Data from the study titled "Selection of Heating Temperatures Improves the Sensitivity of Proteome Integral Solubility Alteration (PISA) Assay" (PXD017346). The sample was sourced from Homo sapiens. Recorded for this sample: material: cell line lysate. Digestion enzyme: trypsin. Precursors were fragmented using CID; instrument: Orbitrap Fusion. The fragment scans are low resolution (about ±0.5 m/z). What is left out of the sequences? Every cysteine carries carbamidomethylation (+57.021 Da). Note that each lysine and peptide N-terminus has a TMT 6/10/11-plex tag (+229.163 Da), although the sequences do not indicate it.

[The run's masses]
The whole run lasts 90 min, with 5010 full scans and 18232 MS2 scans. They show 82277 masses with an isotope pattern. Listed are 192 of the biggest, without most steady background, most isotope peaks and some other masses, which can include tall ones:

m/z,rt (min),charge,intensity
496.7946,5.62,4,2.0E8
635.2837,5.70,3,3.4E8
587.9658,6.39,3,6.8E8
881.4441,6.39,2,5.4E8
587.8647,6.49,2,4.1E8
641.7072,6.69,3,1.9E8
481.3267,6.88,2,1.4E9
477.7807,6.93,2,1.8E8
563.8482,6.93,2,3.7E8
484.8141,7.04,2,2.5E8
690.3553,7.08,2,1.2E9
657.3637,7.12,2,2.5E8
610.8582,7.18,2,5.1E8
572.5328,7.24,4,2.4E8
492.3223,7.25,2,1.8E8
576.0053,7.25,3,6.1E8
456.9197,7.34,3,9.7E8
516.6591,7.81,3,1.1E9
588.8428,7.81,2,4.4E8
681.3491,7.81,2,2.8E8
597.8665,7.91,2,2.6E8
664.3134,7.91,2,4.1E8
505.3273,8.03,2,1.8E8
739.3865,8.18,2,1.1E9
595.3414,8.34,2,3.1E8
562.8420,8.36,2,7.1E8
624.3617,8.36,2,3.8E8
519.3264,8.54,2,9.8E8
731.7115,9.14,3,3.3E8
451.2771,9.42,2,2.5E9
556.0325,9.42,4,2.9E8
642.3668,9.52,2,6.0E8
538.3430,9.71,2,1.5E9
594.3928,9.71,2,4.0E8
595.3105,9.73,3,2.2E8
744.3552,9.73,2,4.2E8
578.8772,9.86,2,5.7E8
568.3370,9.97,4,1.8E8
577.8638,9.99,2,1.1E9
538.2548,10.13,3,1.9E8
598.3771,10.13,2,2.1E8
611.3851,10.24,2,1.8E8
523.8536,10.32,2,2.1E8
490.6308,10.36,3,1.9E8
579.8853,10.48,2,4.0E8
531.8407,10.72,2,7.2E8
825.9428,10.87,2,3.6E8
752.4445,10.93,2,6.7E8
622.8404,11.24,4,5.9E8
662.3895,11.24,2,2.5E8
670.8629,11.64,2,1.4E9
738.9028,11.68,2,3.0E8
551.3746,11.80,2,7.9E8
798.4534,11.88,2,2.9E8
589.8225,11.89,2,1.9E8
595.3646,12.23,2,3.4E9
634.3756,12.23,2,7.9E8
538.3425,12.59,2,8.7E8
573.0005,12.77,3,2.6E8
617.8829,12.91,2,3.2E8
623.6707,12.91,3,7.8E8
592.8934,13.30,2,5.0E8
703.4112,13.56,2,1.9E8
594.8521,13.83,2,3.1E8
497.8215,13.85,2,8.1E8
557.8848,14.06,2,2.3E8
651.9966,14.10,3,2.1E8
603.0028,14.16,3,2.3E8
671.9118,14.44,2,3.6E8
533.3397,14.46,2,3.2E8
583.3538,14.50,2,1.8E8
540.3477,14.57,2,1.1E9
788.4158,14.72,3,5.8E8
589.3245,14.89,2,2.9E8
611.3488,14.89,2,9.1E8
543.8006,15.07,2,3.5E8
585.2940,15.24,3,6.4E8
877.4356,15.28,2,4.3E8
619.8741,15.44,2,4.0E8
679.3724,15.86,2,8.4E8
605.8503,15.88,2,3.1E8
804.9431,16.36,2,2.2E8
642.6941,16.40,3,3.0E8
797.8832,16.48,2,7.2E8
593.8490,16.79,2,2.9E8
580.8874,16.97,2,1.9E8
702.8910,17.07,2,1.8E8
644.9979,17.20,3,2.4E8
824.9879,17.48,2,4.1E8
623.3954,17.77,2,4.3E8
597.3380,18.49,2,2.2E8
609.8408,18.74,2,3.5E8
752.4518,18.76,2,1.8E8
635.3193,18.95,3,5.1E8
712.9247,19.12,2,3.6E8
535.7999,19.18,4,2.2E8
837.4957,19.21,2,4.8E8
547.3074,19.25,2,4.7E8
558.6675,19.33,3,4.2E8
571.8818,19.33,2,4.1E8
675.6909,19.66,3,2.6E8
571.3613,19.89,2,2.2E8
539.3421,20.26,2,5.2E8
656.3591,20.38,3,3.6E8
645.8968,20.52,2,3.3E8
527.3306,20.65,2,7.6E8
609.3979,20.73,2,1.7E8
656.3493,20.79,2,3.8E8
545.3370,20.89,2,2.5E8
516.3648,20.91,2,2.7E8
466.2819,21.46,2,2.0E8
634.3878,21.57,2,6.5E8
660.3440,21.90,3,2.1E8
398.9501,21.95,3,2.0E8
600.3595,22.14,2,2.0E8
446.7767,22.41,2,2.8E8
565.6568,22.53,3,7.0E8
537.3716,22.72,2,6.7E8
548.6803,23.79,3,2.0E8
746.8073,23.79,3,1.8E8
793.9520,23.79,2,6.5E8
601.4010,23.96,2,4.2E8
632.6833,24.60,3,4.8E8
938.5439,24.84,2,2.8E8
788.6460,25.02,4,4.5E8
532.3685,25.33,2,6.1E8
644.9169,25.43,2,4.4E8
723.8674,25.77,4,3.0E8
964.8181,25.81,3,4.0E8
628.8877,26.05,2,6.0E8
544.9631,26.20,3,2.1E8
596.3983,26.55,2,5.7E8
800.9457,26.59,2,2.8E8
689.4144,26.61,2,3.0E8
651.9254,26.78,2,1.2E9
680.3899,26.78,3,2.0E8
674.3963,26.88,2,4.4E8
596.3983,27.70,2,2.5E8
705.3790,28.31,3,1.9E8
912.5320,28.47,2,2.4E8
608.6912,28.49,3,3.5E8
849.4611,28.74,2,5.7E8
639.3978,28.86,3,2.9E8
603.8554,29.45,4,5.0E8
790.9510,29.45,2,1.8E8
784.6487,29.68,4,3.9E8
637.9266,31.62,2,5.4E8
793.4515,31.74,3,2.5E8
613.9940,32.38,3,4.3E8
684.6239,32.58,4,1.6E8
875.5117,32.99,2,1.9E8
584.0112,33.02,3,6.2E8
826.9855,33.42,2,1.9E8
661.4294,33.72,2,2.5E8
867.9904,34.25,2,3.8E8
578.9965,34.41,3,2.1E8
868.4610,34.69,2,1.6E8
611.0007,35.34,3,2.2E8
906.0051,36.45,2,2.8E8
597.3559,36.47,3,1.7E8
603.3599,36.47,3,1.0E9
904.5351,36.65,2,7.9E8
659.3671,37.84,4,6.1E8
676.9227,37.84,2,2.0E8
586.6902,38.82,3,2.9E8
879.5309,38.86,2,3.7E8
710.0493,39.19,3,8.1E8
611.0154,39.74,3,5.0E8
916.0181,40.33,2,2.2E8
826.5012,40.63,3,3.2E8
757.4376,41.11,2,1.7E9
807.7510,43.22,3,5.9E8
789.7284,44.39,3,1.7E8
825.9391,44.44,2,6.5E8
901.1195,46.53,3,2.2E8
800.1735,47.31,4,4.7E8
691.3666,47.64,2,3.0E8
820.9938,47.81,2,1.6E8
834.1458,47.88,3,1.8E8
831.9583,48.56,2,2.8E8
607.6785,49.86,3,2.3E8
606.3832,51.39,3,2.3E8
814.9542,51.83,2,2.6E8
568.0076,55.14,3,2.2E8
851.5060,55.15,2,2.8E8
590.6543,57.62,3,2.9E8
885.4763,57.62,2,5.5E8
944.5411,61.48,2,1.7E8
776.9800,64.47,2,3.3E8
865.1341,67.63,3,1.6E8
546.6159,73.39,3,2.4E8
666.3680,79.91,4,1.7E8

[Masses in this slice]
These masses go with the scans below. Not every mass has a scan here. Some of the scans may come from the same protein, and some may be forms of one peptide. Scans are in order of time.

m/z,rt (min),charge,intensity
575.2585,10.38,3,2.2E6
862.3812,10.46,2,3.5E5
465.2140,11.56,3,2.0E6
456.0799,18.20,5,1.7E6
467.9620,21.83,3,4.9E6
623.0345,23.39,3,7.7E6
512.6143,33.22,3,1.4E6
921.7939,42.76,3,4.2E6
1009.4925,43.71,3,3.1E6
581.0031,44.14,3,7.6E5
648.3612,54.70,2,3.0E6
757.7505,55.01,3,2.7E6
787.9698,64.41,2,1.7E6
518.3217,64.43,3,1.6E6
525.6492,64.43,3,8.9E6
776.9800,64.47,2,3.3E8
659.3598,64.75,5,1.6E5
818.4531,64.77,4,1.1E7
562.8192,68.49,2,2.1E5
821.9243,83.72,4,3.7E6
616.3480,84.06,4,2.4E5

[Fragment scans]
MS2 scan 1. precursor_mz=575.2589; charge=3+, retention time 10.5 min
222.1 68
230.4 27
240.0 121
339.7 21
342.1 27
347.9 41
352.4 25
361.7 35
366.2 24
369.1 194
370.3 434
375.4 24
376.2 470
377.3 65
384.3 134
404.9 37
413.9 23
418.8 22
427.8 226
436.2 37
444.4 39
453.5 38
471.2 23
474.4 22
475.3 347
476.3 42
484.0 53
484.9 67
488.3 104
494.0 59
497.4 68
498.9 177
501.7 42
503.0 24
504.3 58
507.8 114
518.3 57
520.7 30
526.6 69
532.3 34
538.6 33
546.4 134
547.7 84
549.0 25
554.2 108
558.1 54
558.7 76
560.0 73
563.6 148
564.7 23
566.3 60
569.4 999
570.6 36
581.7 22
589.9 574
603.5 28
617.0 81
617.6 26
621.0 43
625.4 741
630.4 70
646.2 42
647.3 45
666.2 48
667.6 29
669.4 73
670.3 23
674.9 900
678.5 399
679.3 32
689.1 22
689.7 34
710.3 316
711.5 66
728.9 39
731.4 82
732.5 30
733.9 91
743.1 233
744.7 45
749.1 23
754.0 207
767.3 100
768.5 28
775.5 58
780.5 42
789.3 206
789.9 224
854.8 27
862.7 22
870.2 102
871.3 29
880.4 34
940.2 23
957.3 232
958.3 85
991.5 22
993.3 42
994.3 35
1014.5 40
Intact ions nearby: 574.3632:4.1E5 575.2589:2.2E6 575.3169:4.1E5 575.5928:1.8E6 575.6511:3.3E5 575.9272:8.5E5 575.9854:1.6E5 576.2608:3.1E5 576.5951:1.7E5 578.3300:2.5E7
Candidates, best first:
1. LTWHSCPEDEAQ + a sodium ion in place of a proton (+21.982 Da) (site open)	0.90
Marked peaks: 369.1 = y3; 710.3 = y6; 870.2 = y7; 957.3 = y8; 547.7 = y9++; 444.4 = b2; 630.4 = b3; 767.3 = b4; 384.3 = b4++; 427.8 = b5++; 1014.5 = b6; 507.8 = b6++; 678.5 = b9++; 754.0 = b10++; 789.3 = b11++; 498.9 = b6-H2O++; 569.4 = precursor-H2O+++; 711.5 = y6 isotope; 768.5 = b4 isotope; 871.3 = y7 isotope; 958.3 = y8 isotope

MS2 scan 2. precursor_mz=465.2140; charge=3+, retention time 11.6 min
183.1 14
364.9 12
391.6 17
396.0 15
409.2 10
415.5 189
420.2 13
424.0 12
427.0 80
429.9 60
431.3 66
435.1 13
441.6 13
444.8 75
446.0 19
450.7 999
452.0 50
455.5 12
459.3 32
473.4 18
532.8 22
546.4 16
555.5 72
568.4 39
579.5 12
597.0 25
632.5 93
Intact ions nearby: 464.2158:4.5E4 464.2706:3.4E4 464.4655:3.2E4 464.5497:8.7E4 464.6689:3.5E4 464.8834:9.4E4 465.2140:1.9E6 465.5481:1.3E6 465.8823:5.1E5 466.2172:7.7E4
Candidates, best first: none found

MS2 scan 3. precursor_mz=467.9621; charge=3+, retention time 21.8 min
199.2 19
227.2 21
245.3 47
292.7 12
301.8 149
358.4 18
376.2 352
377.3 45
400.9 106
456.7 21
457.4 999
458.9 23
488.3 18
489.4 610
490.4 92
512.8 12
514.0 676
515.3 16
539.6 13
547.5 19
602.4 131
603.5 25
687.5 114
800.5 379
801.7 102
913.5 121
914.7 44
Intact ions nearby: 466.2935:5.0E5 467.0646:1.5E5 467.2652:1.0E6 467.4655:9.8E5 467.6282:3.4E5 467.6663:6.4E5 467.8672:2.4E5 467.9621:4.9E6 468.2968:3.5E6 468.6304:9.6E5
Candidates, best first:
1. VNDEIIIK	0.50
2. DNVELILK	0.35
Marked peaks (first sequence): 376.2 = y1; 489.4 = y2; 245.3 = y2++; 602.4 = y3; 301.8 = y3++; 687.5 = b4; 800.5 = b5; 400.9 = b5++; 913.5 = b6; 457.4 = b6++; 514.0 = b7++; 377.3 = y1 isotope; 490.4 = y2 isotope; 603.5 = y3 isotope; 914.7 = b6 isotope

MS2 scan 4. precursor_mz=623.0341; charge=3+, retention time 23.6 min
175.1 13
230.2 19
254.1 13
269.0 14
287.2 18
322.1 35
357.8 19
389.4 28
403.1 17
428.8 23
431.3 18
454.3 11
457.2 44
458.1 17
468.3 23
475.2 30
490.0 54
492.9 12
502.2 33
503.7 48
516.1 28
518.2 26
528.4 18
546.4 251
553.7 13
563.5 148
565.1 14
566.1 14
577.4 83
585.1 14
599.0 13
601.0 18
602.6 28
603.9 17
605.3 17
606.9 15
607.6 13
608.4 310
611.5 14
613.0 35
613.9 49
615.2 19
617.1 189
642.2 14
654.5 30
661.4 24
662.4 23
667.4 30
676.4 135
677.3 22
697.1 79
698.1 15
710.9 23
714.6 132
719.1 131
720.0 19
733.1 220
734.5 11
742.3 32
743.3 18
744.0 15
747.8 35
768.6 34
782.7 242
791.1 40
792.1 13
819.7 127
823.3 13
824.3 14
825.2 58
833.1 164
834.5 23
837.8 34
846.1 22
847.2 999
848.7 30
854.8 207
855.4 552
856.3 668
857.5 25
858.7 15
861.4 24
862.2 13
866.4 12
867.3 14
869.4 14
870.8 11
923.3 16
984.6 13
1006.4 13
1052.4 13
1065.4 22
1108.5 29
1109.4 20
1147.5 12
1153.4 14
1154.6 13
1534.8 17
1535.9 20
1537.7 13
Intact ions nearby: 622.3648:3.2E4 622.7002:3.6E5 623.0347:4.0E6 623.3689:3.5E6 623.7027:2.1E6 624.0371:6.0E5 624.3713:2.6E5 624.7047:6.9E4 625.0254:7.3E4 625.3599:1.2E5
Candidates, best first: not identified

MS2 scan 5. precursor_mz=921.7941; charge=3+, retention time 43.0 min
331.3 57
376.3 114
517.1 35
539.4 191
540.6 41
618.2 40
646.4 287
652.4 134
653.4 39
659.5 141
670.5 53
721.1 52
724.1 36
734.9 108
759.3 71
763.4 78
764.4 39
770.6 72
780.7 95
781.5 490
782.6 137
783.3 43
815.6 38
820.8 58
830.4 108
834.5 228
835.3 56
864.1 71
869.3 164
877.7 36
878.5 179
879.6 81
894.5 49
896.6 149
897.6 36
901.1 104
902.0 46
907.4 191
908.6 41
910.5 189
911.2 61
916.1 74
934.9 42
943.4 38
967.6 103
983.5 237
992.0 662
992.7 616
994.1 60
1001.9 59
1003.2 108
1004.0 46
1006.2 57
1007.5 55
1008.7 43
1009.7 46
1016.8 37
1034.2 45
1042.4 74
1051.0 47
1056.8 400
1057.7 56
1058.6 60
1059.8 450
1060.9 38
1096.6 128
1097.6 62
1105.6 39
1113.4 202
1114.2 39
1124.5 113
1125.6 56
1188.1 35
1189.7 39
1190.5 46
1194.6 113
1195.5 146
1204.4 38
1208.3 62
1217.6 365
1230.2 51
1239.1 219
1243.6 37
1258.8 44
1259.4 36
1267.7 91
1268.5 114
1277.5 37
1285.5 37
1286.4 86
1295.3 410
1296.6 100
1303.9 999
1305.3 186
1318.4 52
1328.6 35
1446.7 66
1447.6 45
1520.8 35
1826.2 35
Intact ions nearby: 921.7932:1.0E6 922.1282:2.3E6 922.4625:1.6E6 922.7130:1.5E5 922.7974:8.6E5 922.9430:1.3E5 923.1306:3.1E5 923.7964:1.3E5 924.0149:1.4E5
Candidates, best first:
1. TWELANNMQEAQSIDEIYK, carrying a sodium ion in place of a proton (+21.982 Da) at an undetermined site	0.90
Marked peaks: 376.3 = y1; 539.4 = y2; 652.4 = y3; 781.5 = y4; 896.6 = y5; 1009.7 = y6; 1096.6 = y7; 1446.7 = y10; 724.1 = y10++; 910.5 = y13++; 967.6 = y14++; 1003.2 = y15++; 1059.8 = y16++; 1124.5 = y17++; 1217.6 = y18++; 331.3 = b1; 646.4 = b3; 759.3 = b4; 830.4 = b5; 1058.6 = b7; 1189.7 = b8; 659.5 = b9++; 734.9 = b10++; 770.6 = b11++; 834.5 = b12++; 992.0 = b15++; 1056.8 = b16++; 1113.4 = b17++; 1194.6 = b18++; 763.4 = y4-H2O; 653.4 = y3 isotope; 782.6 = y4 isotope; 897.6 = y5 isotope; 1097.6 = y7 isotope; 1447.6 = y10 isotope

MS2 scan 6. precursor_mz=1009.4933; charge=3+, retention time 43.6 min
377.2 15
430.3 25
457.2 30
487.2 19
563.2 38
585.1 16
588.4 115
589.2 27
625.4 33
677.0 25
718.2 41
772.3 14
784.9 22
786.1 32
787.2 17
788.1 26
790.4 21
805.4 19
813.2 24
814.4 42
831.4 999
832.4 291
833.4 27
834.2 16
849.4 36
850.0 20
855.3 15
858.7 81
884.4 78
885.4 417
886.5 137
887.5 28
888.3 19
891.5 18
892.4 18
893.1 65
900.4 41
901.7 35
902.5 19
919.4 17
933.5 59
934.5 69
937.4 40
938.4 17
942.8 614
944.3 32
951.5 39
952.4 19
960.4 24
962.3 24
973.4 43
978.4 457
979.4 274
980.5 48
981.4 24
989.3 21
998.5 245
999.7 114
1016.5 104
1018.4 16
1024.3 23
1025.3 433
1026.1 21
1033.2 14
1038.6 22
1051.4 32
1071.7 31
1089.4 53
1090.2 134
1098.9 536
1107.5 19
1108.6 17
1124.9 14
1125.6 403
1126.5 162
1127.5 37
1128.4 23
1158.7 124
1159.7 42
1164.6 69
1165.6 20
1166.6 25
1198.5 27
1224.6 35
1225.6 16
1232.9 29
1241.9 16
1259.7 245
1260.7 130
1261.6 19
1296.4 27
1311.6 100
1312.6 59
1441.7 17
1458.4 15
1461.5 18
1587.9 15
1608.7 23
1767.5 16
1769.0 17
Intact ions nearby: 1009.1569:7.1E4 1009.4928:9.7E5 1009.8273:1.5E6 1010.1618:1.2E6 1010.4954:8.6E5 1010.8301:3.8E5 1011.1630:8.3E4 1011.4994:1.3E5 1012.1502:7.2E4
Candidates, best first:
1. SLGTPTVICTPTEESVFFPGNGESDR	0.99
Marked peaks: 831.4 = y8; 978.4 = y9; 1125.6 = y10; 1224.6 = y11; 1311.6 = y12; 884.4 = y16++; 1071.7 = y19++; 430.3 = b2; 588.4 = b4; 885.4 = b7; 998.5 = b8; 1158.7 = b9; 1259.7 = b10; 858.7 = b14++; 951.5 = b16++; 1025.3 = b17++; 1098.9 = b18++; 1232.9 = b21++; 814.4 = y8-NH3; 960.4 = y9-H2O; 893.1 = b15-H2O++; 942.8 = b16-H2O++; 1166.6 = b20-H2O++; 1016.5 = b17-H2O++ or b17-NH3++; 589.2 = b4 isotope; 832.4 = y8 isotope; 886.5 = b7 isotope; 979.4 = y9 isotope; 999.7 = b8 isotope; 1126.5 = y10 isotope; 1159.7 = b9 isotope; 1225.6 = y11 isotope; 1260.7 = b10 isotope; 1312.6 = y12 isotope

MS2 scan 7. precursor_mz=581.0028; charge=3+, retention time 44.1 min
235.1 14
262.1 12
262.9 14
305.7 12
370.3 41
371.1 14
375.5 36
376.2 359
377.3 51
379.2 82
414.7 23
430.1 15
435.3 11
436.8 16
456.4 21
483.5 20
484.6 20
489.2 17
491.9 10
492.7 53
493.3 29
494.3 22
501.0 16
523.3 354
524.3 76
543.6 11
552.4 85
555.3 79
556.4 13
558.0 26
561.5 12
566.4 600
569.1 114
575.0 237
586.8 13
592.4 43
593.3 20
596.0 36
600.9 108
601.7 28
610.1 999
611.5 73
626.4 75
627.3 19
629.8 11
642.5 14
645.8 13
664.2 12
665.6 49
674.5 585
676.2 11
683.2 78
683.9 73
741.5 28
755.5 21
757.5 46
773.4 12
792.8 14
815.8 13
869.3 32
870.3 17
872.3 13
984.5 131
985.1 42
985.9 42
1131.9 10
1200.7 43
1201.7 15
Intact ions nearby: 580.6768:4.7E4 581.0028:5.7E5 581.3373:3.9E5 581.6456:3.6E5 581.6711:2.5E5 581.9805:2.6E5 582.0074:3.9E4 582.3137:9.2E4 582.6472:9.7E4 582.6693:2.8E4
Candidates, best first:
1. LLVADQDFSFK	0.99
Marked peaks: 376.2 = y1; 523.3 = y2; 757.5 = y4; 379.2 = y4++; 456.4 = b2; 555.3 = b3; 626.4 = b4; 741.5 = b5; 869.3 = b6; 984.5 = b7; 566.4 = b8++; 610.1 = b9++; 683.2 = b10++; 592.4 = y3-H2O; 600.9 = b9-H2O++; 674.5 = b10-H2O++; 575.0 = precursor-H2O+++; 377.3 = y1 isotope; 524.3 = y2 isotope; 556.4 = b3 isotope; 627.3 = b4 isotope; 870.3 = b6 isotope

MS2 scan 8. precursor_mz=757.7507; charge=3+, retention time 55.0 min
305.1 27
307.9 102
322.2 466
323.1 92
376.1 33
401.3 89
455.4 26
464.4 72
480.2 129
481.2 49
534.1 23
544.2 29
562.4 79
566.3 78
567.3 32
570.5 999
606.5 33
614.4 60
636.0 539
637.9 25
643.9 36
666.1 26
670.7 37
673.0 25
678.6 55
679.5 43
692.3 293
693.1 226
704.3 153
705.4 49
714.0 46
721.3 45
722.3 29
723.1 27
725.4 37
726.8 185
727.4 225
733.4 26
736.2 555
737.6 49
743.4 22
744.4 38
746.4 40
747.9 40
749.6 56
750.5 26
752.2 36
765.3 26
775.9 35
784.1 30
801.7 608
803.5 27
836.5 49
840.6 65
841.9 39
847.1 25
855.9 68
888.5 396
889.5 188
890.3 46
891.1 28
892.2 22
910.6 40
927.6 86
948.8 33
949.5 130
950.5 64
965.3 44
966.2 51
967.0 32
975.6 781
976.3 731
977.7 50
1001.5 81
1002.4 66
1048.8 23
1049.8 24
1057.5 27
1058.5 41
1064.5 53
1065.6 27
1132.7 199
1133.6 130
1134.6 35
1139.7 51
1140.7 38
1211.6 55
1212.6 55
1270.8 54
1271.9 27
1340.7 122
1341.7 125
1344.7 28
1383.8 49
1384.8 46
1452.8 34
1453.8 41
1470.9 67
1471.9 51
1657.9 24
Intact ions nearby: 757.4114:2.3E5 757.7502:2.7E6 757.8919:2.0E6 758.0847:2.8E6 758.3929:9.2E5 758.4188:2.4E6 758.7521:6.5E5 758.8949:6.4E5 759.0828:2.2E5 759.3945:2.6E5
Candidates, best first:
1. LRDILSPDMISPPLGDFR	0.99
Marked peaks: 322.2 = y2; 704.3 = y6; 401.3 = y7++; 888.5 = y8; 1001.5 = y9; 1132.7 = y10; 1344.7 = y12; 673.0 = y12++; 1657.9 = y15; 614.4 = b3; 307.9 = b3++; 727.4 = b4; 840.6 = b5; 927.6 = b6; 1139.7 = b8; 570.5 = b8++; 1270.8 = b9; 636.0 = b9++; 1383.8 = b10; 692.3 = b10++; 1470.9 = b11; 736.2 = b11++; 975.6 = b16++; 1452.8 = b11-H2O; 726.8 = b11-H2O++; 705.4 = y6 isotope; 1002.4 = y9 isotope; 1133.6 = y10 isotope; 1140.7 = b8 isotope; 1271.9 = b9 isotope; 1384.8 = b10 isotope; 1471.9 = b11 isotope

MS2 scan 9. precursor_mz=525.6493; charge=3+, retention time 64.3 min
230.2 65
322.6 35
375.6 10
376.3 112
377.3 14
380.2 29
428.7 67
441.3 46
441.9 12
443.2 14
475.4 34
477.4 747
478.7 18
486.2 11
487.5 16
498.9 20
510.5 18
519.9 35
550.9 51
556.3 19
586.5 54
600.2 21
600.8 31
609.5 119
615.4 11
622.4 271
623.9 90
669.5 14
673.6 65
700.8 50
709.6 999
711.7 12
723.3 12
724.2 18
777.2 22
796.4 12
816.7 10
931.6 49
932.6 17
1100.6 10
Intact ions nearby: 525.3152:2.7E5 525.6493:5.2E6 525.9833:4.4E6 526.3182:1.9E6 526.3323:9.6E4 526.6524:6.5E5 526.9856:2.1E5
Candidates, best first:
1. VNILFDFVK and a sodium ion in place of a proton (+21.982 Da), position not fixed by the fragments	0.90
Marked peaks: 376.3 = y1; 475.4 = y2; 622.4 = y3; 380.2 = y4++; 623.9 = y8++; 669.5 = b4; 477.4 = b6++; 1100.6 = b7; 550.9 = b7++; 519.9 = precursor-H2O+++; 377.3 = y1 isotope

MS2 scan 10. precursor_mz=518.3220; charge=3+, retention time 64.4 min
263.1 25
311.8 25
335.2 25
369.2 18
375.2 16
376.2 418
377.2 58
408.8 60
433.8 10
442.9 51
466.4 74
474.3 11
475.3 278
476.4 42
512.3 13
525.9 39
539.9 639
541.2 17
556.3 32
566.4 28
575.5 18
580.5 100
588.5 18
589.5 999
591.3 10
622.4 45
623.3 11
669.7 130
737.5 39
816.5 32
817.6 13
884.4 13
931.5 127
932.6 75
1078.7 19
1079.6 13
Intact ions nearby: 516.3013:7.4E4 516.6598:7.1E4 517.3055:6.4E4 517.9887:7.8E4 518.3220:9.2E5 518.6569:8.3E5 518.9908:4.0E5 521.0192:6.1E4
Compared with scan 9, this peptide measures about 21.98 Da lighter. The peaks in common include scan 9's y1, y2 and y3. Moved by the same mass, divided by the ion's charge: scan 9's b6++ to 466.4, b7 to 1078.7, b7++ to 539.9.
Candidates, best first:
1. VNILFDFVK	0.99
Marked peaks: 376.2 = y1; 475.3 = y2; 622.4 = y3; 311.8 = y3++; 737.5 = y4; 442.9 = y5++; 556.3 = b3; 335.2 = b4++; 816.5 = b5; 408.8 = b5++; 931.5 = b6; 466.4 = b6++; 1078.7 = b7; 539.9 = b7++; 589.5 = b8++; 580.5 = b8-H2O++; 377.2 = y1 isotope; 476.4 = y2 isotope; 623.3 = y3 isotope; 817.6 = b5 isotope; 932.6 = b6 isotope; 1079.6 = b7 isotope

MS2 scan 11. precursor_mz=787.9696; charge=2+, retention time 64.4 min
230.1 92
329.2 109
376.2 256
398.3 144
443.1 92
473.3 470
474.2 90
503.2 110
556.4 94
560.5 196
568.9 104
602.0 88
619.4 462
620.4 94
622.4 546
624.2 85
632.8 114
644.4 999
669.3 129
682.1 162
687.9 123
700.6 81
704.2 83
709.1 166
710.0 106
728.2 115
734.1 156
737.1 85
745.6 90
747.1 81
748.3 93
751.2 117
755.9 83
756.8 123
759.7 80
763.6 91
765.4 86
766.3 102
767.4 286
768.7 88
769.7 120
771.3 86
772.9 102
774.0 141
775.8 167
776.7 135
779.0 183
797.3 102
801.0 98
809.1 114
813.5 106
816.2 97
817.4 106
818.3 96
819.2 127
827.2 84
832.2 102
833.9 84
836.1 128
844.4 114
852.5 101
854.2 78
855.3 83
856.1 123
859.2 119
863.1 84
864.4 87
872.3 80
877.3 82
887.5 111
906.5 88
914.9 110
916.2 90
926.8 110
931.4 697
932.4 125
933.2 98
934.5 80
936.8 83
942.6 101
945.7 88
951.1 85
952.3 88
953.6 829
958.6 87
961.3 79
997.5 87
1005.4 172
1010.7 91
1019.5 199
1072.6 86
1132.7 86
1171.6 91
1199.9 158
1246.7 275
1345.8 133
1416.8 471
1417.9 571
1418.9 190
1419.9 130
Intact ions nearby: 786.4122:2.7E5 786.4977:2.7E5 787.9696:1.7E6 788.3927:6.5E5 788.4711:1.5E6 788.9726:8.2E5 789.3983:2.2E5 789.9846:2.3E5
Same neutral mass as scan 9, in a different charge state and at about the same time. The peaks in common include that scan's b4, y1 and y3.
Candidates, best first:
1. VNILFDFVK, carrying a sodium ion in place of a proton (+21.982 Da) at an undetermined site	0.90
Marked peaks: 376.2 = y1; 622.4 = y3; 759.7 = y4; 906.5 = y5; 1019.5 = y6; 1132.7 = y7; 1246.7 = y8; 329.2 = b1; 443.1 = b2; 556.4 = b3; 669.3 = b4; 953.6 = b6; 779.0 = precursor-H2O++

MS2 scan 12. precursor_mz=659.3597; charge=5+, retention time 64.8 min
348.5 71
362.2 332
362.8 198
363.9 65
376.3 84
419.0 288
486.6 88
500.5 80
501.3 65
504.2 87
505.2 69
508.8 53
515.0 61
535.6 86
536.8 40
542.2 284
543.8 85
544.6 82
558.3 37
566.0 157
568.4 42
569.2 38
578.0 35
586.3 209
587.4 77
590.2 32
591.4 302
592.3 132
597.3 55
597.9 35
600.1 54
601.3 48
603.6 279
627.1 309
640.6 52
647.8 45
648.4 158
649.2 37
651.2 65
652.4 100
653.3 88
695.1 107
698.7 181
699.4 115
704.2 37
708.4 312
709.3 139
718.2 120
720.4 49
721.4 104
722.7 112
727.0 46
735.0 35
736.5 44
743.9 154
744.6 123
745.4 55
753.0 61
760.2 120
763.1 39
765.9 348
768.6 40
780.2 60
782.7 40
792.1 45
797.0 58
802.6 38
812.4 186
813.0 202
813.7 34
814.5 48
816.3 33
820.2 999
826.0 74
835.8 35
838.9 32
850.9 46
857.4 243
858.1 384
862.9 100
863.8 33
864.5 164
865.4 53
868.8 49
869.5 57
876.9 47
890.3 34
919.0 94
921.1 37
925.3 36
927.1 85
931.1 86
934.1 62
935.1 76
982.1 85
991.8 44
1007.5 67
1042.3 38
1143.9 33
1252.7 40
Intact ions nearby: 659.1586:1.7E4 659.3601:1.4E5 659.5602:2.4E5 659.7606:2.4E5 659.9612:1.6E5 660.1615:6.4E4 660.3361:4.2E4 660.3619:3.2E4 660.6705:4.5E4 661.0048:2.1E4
Candidates, best first:
1. ALTAHLYSLLQTQHALGDAFADLSQK, carrying a sodium ion in place of a proton (+21.982 Da) at an undetermined site	0.90
Marked peaks: 376.3 = y1; 504.2 = y2; 591.4 = y3; 566.0 = y8++; 708.4 = y11++; 743.9 = y12++; 542.2 = y13+++; 765.9 = y19+++; 820.2 = y20+++; 586.3 = b4; 362.2 = b5++; 419.0 = b6++; 500.5 = b7++; 543.8 = b8++; 627.1 = b15+++; 568.4 = b4-H2O; 927.1 = y15++ or y23+++; 587.4 = b4 isotope; 592.3 = y3 isotope

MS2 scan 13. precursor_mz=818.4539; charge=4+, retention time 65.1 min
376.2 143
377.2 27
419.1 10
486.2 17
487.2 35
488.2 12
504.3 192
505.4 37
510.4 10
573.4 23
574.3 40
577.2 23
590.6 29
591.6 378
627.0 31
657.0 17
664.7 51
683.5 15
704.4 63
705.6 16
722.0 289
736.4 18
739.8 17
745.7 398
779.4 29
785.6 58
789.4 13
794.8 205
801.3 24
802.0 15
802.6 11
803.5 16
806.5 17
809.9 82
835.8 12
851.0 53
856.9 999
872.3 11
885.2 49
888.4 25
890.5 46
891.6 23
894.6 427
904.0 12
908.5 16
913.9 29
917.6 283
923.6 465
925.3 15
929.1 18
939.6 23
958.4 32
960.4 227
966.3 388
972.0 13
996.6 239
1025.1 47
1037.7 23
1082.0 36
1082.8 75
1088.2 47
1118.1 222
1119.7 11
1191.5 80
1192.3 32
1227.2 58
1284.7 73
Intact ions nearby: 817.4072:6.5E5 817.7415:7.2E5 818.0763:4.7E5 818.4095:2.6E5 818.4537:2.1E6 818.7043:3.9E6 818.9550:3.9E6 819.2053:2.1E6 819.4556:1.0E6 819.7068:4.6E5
Compared with scan 12, this peptide measures about 21.98 Da lighter. The peaks in common include scan 12's y1, y2 and y3.
Candidates, best first:
1. ALTAHLYSLLQTQHALGDAFADLSQK	0.99
Marked peaks: 376.2 = y1; 504.3 = y2; 591.6 = y3; 704.4 = y4; 890.5 = y6; 1037.7 = y7; 939.6 = b15++; 996.6 = b16++; 1082.0 = b18++; 722.0 = b18+++; 1118.1 = b19++; 745.7 = b19+++; 1191.5 = b20++; 794.8 = b20+++; 894.6 = b23+++; 923.6 = b24+++; 966.3 = b25+++; 573.4 = y3-H2O; 574.3 = y3-NH3; 377.2 = y1 isotope; 505.4 = y2 isotope; 705.6 = y4 isotope; 891.6 = y6 isotope

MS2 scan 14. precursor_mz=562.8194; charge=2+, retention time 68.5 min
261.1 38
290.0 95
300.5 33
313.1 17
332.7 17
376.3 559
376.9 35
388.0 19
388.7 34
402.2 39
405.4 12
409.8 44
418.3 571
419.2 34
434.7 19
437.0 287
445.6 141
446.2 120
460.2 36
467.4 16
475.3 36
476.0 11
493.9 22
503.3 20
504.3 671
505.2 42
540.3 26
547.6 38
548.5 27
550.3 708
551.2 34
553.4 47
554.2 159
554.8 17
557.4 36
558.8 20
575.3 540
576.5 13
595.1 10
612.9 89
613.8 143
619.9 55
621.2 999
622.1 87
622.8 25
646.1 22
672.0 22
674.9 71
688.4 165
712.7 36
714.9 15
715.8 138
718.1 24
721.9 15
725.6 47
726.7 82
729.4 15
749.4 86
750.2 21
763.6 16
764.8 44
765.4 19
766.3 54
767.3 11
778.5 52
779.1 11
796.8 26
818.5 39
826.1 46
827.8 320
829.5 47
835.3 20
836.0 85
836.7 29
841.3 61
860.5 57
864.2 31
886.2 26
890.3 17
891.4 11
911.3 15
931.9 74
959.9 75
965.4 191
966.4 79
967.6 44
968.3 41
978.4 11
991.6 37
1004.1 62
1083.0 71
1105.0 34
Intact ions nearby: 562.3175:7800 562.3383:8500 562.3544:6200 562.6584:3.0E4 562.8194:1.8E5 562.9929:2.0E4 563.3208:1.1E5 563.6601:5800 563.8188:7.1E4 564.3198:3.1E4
Candidates, best first: none found

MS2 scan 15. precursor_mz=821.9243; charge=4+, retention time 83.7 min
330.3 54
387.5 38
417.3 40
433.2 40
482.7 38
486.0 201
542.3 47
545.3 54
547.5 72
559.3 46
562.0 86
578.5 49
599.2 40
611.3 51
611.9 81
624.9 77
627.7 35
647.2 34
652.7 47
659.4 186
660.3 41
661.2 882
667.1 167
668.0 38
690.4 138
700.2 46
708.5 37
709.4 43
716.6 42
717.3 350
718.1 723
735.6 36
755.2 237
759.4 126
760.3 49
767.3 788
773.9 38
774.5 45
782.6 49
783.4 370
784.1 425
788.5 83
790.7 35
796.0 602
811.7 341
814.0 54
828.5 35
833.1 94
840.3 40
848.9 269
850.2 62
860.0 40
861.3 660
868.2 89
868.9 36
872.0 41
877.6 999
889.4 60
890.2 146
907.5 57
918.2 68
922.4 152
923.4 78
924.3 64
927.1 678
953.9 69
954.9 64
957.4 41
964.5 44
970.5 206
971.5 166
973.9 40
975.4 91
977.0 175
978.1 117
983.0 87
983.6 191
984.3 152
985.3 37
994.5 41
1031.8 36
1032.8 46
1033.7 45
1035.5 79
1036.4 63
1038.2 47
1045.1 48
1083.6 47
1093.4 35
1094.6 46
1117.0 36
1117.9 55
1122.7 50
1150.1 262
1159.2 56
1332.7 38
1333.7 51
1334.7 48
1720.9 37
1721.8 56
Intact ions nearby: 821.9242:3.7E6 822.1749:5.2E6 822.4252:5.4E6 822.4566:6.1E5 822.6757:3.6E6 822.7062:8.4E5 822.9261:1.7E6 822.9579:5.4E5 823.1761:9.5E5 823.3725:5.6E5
Candidates, best first:
1. SELSGNFEQVIVGMMTPTVLYDVQELR	0.90
Marked peaks: 417.3 = y3; 545.3 = y4; 759.4 = y6; 922.4 = y7; 1035.5 = y8; 1332.7 = y11; 667.1 = y11++; 783.4 = y13++; 848.9 = y14++; 983.0 = y17++; 1032.8 = y18++; 559.3 = b3; 964.5 = b7; 1093.4 = b8; 1720.9 = b14; 861.3 = b14++; 977.0 = b16++; 868.2 = y15-H2O++; 717.3 = y12++ or b11++; 760.3 = y6 isotope; 923.4 = y7 isotope; 1036.4 = y8 isotope

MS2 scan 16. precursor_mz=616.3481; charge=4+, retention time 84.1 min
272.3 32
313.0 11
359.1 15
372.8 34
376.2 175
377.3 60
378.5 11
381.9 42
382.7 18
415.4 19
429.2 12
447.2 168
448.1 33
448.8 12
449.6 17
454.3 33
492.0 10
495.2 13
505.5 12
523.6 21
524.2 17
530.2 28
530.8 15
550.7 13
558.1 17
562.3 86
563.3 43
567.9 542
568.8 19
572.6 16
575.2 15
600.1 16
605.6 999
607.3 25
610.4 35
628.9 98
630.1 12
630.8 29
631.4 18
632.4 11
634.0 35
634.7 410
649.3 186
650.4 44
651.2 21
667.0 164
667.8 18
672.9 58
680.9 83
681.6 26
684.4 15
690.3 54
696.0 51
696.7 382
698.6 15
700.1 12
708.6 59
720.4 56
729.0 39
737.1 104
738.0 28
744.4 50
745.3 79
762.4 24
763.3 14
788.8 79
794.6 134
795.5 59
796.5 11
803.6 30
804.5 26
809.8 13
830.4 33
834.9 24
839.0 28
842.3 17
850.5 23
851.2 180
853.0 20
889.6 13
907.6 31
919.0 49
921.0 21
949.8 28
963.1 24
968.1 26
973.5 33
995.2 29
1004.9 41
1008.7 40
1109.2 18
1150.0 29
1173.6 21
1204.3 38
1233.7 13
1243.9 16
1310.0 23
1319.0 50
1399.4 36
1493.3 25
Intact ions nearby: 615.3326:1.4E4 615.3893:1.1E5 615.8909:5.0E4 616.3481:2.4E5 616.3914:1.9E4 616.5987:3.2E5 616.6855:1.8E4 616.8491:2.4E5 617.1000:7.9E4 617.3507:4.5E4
Candidates, best first:
1. FNAHEFATLVIDILSDAK	0.99
Marked peaks: 376.2 = y1; 447.2 = y2; 649.3 = y4; 762.4 = y5; 634.7 = y15+++; 630.8 = b9++; 737.1 = b11++; 794.6 = b12++; 851.2 = b13++; 907.6 = b14++; 745.3 = y5-NH3; 973.5 = y7-NH3; 562.3 = y3 or b3; 448.1 = y2 isotope; 650.4 = y4 isotope; 763.3 = y5 isotope

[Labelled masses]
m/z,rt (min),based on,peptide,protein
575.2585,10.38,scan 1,LTWHSCPEDEAQ with a sodium ion in place of a proton (+21.982 Da) (unlocalised),CBX3
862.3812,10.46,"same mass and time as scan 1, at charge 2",LTWHSCPEDEAQ with a sodium ion in place of a proton (+21.982 Da) (unlocalised),CBX3
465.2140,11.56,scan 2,not assigned,-
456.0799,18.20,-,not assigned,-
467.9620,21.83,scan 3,VNDEIIIK (only a guess),-
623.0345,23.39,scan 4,not assigned,-
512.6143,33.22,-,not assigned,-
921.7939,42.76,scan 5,TWELANNMQEAQSIDEIYK with a sodium ion in place of a proton (+21.982 Da) (unlocalised),COPS5
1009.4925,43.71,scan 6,SLGTPTVICTPTEESVFFPGNGESDR,KNL1
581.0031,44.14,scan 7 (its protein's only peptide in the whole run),LLVADQDFSFK,OXNAD1 (rests on one peptide)
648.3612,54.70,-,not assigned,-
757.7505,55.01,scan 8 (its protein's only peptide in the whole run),LRDILSPDMISPPLGDFR,CDC42EP3 (rests on one peptide)
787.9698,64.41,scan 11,VNILFDFVK with a sodium ion in place of a proton (+21.982 Da) (unlocalised),EIF5
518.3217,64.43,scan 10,VNILFDFVK,EIF5
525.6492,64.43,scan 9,"VNILFDFVK and a sodium ion in place of a proton (+21.982 Da), position not fixed by the fragments",EIF5
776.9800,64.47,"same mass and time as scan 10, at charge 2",VNILFDFVK,EIF5
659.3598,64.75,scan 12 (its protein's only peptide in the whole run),ALTAHLYSLLQTQHALGDAFADLSQK + a sodium ion in place of a proton (+21.982 Da) (site open),ARFIP2 (rests on one peptide)
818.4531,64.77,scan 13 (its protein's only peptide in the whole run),ALTAHLYSLLQTQHALGDAFADLSQK,ARFIP2 (rests on one peptide)
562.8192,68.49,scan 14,not assigned,-
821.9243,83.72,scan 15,SELSGNFEQVIVGMMTPTVLYDVQELR,ANXA4
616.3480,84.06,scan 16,FNAHEFATLVIDILSDAK,GIT2